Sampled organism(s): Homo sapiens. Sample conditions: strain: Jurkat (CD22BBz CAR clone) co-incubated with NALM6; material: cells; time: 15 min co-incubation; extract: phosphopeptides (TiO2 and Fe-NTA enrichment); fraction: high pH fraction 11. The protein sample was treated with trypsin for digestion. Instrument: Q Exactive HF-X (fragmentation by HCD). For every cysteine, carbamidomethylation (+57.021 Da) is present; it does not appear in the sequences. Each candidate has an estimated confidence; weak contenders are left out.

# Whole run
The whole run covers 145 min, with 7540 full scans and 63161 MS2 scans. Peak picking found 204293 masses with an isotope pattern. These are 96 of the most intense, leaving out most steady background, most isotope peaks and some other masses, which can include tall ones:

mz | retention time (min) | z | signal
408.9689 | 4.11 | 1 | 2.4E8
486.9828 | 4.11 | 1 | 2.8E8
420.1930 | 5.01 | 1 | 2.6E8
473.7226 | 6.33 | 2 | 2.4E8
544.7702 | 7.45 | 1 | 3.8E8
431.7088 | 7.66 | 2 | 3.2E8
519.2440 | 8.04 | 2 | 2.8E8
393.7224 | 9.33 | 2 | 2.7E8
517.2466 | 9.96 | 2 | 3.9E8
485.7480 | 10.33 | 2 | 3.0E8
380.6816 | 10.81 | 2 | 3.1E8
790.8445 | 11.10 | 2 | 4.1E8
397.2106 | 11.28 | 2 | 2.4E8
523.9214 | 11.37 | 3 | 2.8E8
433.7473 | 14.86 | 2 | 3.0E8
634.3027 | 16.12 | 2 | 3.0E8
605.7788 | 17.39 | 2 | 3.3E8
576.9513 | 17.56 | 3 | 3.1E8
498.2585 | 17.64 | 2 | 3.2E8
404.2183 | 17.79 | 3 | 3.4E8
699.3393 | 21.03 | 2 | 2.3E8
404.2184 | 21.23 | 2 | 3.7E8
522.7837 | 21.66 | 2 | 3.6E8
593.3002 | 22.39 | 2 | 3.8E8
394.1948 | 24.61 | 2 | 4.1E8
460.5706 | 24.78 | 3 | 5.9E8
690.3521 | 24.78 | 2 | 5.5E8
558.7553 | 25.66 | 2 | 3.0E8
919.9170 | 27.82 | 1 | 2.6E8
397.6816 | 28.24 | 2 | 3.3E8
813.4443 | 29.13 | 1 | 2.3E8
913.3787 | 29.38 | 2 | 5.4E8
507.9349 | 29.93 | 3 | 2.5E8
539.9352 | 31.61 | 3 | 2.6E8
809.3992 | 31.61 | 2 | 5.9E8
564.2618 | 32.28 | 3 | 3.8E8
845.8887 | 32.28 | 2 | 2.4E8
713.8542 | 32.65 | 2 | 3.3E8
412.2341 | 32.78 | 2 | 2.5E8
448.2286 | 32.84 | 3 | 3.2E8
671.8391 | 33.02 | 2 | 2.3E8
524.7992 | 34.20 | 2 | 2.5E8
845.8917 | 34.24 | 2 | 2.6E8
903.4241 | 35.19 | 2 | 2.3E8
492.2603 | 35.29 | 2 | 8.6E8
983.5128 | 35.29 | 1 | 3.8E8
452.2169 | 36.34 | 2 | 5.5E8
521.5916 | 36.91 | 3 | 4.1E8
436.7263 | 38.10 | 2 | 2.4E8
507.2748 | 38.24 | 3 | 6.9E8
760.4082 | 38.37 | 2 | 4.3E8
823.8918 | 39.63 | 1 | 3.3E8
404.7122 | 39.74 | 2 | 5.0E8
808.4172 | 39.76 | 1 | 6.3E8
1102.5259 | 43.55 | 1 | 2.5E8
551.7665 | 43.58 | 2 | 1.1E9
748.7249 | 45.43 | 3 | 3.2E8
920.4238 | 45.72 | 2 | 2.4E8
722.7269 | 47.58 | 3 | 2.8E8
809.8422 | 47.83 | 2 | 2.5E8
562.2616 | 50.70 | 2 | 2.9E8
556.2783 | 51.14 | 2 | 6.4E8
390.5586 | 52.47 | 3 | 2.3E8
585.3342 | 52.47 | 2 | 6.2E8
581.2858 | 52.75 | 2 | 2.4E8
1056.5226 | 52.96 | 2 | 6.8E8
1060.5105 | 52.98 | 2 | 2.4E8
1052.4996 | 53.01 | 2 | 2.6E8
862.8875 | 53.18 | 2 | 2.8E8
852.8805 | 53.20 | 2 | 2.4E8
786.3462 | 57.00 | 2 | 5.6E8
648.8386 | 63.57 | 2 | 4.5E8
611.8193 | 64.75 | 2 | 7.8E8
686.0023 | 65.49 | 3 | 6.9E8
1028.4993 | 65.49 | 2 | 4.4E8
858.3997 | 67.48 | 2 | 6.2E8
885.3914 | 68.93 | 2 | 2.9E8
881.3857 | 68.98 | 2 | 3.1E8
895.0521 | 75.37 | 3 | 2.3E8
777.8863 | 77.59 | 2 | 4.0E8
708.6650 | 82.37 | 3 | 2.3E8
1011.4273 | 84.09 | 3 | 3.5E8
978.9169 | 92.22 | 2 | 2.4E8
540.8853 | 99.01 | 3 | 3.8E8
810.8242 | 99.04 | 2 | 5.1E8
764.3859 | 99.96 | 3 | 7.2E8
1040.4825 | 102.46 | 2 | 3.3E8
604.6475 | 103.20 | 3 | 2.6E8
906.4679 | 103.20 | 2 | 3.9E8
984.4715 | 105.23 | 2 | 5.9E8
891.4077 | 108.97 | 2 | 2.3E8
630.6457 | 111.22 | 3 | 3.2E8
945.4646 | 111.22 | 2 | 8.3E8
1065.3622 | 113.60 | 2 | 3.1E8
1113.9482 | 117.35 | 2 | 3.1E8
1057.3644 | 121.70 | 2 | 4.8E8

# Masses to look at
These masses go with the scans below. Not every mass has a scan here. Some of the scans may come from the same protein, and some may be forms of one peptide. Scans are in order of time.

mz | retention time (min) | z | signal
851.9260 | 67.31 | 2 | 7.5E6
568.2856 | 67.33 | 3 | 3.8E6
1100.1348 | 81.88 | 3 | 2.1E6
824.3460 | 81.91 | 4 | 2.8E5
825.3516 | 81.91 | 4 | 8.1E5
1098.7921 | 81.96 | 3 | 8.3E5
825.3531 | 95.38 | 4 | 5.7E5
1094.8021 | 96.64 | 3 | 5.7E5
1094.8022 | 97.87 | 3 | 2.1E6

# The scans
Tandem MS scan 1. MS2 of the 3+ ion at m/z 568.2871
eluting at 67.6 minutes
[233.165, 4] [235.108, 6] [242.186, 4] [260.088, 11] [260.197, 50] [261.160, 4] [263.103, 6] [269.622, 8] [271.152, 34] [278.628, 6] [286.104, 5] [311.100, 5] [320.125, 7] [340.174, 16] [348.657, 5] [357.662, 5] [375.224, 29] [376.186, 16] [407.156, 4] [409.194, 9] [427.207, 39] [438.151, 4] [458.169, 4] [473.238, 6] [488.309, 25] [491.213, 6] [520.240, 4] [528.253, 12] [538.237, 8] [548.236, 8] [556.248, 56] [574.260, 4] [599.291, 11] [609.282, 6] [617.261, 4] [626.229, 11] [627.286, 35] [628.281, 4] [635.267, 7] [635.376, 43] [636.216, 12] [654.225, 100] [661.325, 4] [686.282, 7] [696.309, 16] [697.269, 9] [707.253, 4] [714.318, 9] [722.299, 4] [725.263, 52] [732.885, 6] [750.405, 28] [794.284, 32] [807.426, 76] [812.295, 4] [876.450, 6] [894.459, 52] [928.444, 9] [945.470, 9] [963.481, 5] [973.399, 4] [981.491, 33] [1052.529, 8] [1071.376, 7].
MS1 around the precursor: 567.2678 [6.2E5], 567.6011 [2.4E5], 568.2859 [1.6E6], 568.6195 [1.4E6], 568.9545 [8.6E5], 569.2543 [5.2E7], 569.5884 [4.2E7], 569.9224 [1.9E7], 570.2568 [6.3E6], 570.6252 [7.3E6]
Peptide: APS(ph)IDGK(+4)EELDLAEK(+4)
Estimated confidence: 0.50
Could also be: other (0.50)
Identified fragments: nothing assigned

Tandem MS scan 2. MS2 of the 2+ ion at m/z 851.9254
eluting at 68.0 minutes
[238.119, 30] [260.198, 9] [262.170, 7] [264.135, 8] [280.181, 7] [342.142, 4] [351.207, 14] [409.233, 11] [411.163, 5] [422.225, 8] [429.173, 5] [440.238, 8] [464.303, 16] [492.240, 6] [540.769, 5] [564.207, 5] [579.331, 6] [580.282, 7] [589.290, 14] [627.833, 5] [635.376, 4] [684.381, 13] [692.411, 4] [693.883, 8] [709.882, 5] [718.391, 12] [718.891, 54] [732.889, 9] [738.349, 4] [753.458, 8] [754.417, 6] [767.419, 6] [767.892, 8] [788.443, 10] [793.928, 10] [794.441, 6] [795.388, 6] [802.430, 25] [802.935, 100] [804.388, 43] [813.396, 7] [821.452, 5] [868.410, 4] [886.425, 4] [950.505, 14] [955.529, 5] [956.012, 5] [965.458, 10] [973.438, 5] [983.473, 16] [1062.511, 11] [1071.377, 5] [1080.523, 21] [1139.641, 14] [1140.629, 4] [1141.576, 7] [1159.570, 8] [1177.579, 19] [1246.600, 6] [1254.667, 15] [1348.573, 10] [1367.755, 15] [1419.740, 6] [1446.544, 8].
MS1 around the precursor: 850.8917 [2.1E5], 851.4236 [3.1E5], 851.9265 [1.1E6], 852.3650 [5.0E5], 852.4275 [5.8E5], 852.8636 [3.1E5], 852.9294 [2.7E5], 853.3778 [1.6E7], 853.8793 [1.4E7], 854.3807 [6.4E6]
Peptide: APS(ph)IDGK(+4)EELDLAEK(+4)
Estimated confidence: 0.99
Identified fragments: 802.935: prec-98^2, 718.891: y13-98^2, 238.119: b3-98, 464.303: y4, 1254.667: y11, 1367.755: y12, 351.207: b4-98, 950.505: y8, 1139.641: y10, 684.381: y12^2, 280.181: y2, 262.170: y2-18, 1141.576: b11-98, 767.419: y14-98^2, 579.331: y5, 564.207: b5, 627.833: y11^2, 821.452: y7, 692.411: y6

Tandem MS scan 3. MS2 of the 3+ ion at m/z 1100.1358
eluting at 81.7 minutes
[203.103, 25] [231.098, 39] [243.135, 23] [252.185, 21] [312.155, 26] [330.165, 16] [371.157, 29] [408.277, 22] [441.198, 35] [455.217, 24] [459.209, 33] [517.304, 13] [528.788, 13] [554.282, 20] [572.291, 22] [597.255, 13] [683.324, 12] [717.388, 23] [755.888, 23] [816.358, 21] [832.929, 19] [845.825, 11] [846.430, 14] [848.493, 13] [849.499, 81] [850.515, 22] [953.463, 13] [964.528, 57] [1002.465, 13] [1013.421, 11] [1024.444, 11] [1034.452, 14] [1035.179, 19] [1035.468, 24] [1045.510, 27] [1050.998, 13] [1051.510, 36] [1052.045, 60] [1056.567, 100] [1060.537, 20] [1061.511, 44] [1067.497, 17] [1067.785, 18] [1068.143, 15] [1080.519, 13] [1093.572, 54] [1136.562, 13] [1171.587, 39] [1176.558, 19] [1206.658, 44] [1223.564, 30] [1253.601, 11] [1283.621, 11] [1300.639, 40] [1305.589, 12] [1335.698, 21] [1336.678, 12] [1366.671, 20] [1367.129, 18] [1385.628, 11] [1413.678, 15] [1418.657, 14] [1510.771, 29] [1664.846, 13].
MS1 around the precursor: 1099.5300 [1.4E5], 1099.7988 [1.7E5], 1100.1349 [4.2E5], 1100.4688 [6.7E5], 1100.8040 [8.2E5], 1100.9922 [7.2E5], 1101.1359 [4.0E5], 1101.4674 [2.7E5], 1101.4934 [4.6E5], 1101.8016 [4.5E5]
Peptide: TEAS(ph)PESM(ox)LS(ph)PSHGSNPIEDPLEAETQHK(+4)
Estimated confidence: 0.95
Identified fragments: 1056.567: y9, 1300.639: y11, 1171.587: y10, 231.098: b2, 371.157: b4-98, 1510.771: y13, 1045.510: y19^2, 203.103: a2, 455.217: internal PIED, 755.888: y13^2, 717.388: y6, 1176.558: y21-18^2, 1367.129: y24^2, 846.430: y7, 517.304: y4, 528.788: y9^2, 953.463: y17^2, 1136.562: y21-98^2, 597.255: b6-98, 1283.621: y11-17, 1253.601: y23-98^2, 845.825: b16-98^2

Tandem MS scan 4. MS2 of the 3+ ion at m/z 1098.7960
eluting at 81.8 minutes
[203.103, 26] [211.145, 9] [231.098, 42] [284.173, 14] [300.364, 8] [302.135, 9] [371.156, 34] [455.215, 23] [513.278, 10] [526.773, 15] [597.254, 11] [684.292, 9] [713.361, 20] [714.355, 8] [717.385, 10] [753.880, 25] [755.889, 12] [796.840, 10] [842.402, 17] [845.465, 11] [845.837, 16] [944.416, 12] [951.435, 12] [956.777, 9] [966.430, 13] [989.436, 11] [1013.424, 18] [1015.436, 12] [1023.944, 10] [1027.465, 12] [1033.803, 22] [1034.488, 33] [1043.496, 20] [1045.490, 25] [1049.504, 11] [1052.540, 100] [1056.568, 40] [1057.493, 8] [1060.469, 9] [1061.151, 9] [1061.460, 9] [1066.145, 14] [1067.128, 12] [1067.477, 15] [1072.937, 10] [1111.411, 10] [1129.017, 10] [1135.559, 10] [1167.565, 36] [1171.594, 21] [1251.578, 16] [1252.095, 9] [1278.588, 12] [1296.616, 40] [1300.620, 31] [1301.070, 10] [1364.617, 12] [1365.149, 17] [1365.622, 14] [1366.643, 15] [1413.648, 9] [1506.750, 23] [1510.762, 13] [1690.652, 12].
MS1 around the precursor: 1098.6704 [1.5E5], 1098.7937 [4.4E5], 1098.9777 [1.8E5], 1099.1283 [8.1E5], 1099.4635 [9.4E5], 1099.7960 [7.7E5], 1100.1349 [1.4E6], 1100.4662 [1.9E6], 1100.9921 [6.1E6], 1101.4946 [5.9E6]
Against scan 3, the neutral mass is about 4.02 Da lighter. The peaks in common include that scan's b2. Moved by the same mass, divided by the ion's charge: that scan's y4 to 513.278, y6 to 713.361, y7 to 842.402, y9 to 1052.540, y9^2 to 526.773.
Peptide: TEAS(ph)PESM(ox)LS(ph)PSHGSNPIEDPLEAETQHK
Estimated confidence: 0.85
Could also be: TEAS(ph)PESM(ox)LSPS(ph)HGSNPIEDPLEAETQHK (0.05)
The peaks do not settle the modification site.
Identified fragments (first sequence): 1052.540: y9, 231.098: b2, 1296.616: y11, 1167.565: y10, 371.156: b4-98, 1034.488: y19-18^2, 203.103: a2, 753.880: y13^2, 1506.750: y13, 455.215: internal PIED, 713.361: y6, 1043.496: y19^2, 842.402: y7, 1251.578: y23-98^2, 526.773: y9^2, 284.173: y2, 1066.145: prec-98^3, 1690.652: b16-98, 1278.588: y11-18, 944.416: b9-98, 1364.617: y25-98^2, 597.254: b6-98, 1072.937: b20-98^2, 1111.411: b10-98, 513.278: y4, 684.292: b7-98, 211.145: internal PI, 302.135: b3

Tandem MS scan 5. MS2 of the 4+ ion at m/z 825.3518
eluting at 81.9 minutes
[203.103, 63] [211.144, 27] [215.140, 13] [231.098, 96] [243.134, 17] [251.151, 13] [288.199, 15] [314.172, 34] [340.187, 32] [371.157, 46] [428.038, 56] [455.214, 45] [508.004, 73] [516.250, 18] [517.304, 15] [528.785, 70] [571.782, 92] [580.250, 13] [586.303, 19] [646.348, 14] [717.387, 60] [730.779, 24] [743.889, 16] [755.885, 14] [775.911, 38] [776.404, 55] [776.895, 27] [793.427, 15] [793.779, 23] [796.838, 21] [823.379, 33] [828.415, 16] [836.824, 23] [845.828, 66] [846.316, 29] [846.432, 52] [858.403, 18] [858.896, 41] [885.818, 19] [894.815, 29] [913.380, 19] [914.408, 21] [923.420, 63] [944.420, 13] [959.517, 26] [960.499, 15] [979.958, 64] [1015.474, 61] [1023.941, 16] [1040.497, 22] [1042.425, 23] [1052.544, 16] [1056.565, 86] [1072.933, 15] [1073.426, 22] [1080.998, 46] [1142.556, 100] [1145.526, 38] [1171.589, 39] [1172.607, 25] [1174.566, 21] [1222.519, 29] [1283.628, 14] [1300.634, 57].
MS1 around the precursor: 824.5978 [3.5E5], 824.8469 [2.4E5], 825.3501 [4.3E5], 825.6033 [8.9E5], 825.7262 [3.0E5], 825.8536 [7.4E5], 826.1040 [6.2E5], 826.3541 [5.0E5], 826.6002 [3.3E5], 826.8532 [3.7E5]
Same neutral mass as scan 3, in a different charge state and at about the same time. The peaks in common include that scan's y4, y6, y7, y9, y9^2, y10, y11 and y13^2.
Peptide: TEAS(ph)PESM(ox)LS(ph)PSHGSNPIEDPLEAETQHK(+4)
Estimated confidence: 0.55
Could also be: TEAS(ph)PESM(ox)LSPS(ph)HGSNPIEDPLEAETQHK(+4) (0.15); TEAS(ph)PES(ph)M(ox)LSPSHGSNPIEDPLEAETQHK(+4) (0.10); TEAS(ph)PESM(ox)LSPSHGS(ph)NPIEDPLEAETQHK(+4) (0.05); other (0.15)
The peaks do not settle the modification site.
Identified fragments (first sequence): 231.098: b2, 1056.565: y9, 528.785: y9^2, 845.828: b16-98^2, 203.103: a2, 717.387: y6, 1300.634: y11, 846.432: y7, 371.157: b4-98, 455.214: internal PIED, 1171.589: y10, 314.172: internal LEA, 340.187: internal PIE, 894.815: b16^2, 959.517: y8, 1073.426: b20-98^2+i, 885.818: b16-18^2, 586.303: y10^2, 828.415: y7-18, 288.199: y2, 1072.933: b20-98^2, 517.304: y4, 646.348: y5, 755.885: y13^2, 580.250: internal PSHGSN

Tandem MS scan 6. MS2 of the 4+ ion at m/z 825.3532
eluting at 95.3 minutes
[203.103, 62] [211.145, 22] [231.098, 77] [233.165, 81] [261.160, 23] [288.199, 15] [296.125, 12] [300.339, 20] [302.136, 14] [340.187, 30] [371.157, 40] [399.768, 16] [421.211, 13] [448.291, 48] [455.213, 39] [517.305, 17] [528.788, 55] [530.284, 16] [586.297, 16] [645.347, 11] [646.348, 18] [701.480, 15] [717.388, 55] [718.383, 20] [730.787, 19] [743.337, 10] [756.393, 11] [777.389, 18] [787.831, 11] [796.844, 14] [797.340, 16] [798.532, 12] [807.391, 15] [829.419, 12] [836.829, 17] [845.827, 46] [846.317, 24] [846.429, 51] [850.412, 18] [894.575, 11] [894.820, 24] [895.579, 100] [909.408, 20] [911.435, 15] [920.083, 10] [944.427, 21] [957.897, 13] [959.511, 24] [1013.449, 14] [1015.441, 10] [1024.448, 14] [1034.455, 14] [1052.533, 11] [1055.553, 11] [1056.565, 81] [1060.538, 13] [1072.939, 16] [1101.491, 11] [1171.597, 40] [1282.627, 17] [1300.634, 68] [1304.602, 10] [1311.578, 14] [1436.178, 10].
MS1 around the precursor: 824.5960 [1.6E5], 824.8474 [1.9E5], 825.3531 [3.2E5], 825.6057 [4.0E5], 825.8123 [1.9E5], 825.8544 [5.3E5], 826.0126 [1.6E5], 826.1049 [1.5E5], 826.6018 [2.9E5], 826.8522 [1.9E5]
The same neutral mass as scan 3, at another charge, but 14 min later. The peaks in common include that scan's b2, y4, y6, y7, y9, y9^2, y10 and y11.
Peptide: TEAS(ph)PESM(ox)LS(ph)PSHGSNPIEDPLEAETQHK(+4)
Estimated confidence: 0.50
Could also be: TEAS(ph)PESM(ox)LSPS(ph)HGSNPIEDPLEAETQHK(+4) (0.10); TEAS(ph)PES(ph)M(ox)LSPSHGSNPIEDPLEAETQHK(+4) (0.10); TEAS(ph)PESM(ox)LSPSHGS(ph)NPIEDPLEAETQHK(+4) (0.05); other (0.25)
The peaks do not settle the modification site.
Identified fragments (first sequence): 1056.565: y9, 231.098: b2, 1300.634: y11, 203.103: a2, 528.788: y9^2, 717.388: y6, 846.429: y7, 845.827: b16-98^2, 371.157: b4-98, 1171.597: y10, 455.213: internal PIED, 340.187: internal PIE, 959.511: y8, 894.820: b16^2, 211.145: internal PI, 646.348: y5, 517.305: y4, 1282.627: y11-18, 586.297: y10^2, 1072.939: b20-98^2, 288.199: y2, 302.136: b3

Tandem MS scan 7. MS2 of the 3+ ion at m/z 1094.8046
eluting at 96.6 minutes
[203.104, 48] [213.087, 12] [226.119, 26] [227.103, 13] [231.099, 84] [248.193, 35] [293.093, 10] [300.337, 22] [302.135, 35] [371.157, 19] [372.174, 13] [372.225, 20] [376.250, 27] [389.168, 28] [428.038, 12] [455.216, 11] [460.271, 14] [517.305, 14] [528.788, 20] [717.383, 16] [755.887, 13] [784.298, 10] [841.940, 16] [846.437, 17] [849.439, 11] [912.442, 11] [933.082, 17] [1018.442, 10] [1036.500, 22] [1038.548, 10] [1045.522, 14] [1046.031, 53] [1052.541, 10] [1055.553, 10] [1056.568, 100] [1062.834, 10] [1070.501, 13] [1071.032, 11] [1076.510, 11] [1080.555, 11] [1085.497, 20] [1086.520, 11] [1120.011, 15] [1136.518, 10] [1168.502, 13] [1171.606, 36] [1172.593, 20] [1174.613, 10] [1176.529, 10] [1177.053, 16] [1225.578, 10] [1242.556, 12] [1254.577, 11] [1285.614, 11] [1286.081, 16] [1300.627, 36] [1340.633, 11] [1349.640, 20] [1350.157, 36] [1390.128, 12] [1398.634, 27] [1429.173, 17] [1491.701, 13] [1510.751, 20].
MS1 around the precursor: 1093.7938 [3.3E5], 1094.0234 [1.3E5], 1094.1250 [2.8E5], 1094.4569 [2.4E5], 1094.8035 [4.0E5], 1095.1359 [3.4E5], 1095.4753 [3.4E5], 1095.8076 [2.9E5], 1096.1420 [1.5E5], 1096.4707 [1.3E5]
Relative to scan 3, the neutral mass is about 15.99 Da lighter. Shared peaks include scan 3's y4, y6, y7, y9, y9^2, y10, y11 and y13^2.
Peptide: TEASPESMLS(ph)PS(ph)HGSNPIEDPLEAETQHK(+4)
Estimated confidence: 0.50
Could also be: TEASPESMLS(ph)PSHGS(ph)NPIEDPLEAETQHK(+4) (0.35)
The peaks do not settle the modification site.
Identified fragments (first sequence): 1056.568: y9, 231.099: b2, 203.104: a2, 1171.606: y10, 1300.627: y11, 302.135: b3, 389.168: b4, 1398.634: y25-98^2, 1036.500: y19-98^2, 528.788: y9^2, 1085.497: y19^2, 371.157: b4-18, 846.437: y7, 717.383: y6, 1120.011: y20-98^2, 517.305: y4, 755.887: y13^2, 227.103: internal PE, 213.087: b2-18, 455.216: internal PIED, 1038.548: y9-18

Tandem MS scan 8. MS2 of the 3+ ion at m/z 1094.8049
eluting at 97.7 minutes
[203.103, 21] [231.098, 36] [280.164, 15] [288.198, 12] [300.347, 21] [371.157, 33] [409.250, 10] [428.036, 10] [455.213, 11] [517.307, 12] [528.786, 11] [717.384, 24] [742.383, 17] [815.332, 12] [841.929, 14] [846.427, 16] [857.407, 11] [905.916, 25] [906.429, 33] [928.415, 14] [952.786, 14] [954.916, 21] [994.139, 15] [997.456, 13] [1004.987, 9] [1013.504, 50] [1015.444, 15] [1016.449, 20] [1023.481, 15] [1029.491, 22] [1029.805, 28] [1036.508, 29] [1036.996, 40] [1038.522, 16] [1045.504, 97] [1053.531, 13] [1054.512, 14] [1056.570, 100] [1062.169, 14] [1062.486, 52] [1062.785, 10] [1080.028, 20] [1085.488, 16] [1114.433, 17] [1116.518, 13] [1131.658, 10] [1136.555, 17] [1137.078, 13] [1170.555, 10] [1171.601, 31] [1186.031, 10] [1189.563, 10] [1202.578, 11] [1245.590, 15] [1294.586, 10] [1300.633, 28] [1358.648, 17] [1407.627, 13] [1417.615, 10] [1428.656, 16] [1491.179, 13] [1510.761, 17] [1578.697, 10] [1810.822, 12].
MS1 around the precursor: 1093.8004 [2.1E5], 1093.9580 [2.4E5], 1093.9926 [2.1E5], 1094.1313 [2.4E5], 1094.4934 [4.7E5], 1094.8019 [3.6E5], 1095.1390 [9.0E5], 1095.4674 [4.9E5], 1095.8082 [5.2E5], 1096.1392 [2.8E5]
Compared with scan 3, the neutral mass is about 15.99 Da lighter. Shared peaks include scan 3's y4, y6, y7, y9, y9^2, y10, y11 and y13.
Peptide: TEAS(ph)PESMLSPS(ph)HGSNPIEDPLEAETQHK(+4)
Estimated confidence: 0.55
Could also be: TEAS(ph)PESMLSPSHGS(ph)NPIEDPLEAETQHK(+4) (0.40)
The peaks do not settle the modification site.
Identified fragments (first sequence): 1056.570: y9, 231.098: b2, 371.157: b4-98, 1171.601: y10, 1036.508: y19-98^2, 1300.633: y11, 717.384: y6, 203.103: a2, 1080.028: y20-98^2, 1510.761: y13, 1136.555: y21-98^2, 1358.648: y25-98^2, 846.427: y7, 1085.488: y19^2, 1245.590: y23-98^2, 1015.444: b10-98, 928.415: b9-98, 1407.627: y25^2, 517.307: y4, 815.332: b8-98, 288.198: y2, 455.213: internal PIED, 528.786: y9^2, 1294.586: y23^2

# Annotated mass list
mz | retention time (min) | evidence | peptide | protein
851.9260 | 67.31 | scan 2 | APS(ph)IDGK(+4)EELDLAEK(+4) | BRD8 (or a close relative)
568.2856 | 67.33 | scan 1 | APS(ph)IDGK(+4)EELDLAEK(+4) (only a guess) | BRD8 (or a close relative), if the peptide is right
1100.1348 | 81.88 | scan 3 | TEAS(ph)PESM(ox)LS(ph)PSHGSNPIEDPLEAETQHK(+4) | BRD8 (or a close relative)
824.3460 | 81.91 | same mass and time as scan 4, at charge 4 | TEAS(ph)PESM(ox)LS(ph)PSHGSNPIEDPLEAETQHK (site uncertain) | BRD8 (or a close relative)
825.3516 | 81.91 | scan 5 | TEAS(ph)PESM(ox)LS(ph)PSHGSNPIEDPLEAETQHK(+4) (site uncertain) | BRD8 (or a close relative)
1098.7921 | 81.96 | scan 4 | TEAS(ph)PESM(ox)LS(ph)PSHGSNPIEDPLEAETQHK (site uncertain) | BRD8 (or a close relative)
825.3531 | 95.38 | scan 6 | TEAS(ph)PESM(ox)LS(ph)PSHGSNPIEDPLEAETQHK(+4) (uncertain) | BRD8 (or a close relative), if the peptide is right
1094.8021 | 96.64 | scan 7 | TEASPESMLS(ph)PS(ph)HGSNPIEDPLEAETQHK(+4) (site uncertain) | BRD8 (or a close relative)
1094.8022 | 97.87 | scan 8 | TEAS(ph)PESMLSPS(ph)HGSNPIEDPLEAETQHK(+4) (site uncertain) | BRD8 (or a close relative)

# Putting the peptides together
- Scans 2, 3, 4, 5, 7 and 8: 2 peptides of Isoform 2 of Bromodomain-containing protein 8 (BRD8, Q9H0E9-2). These scans cover residues 458-472 and 649-677 of its 951 residues. Each could also come from a close relative. Scans 1 and 6 may belong here too.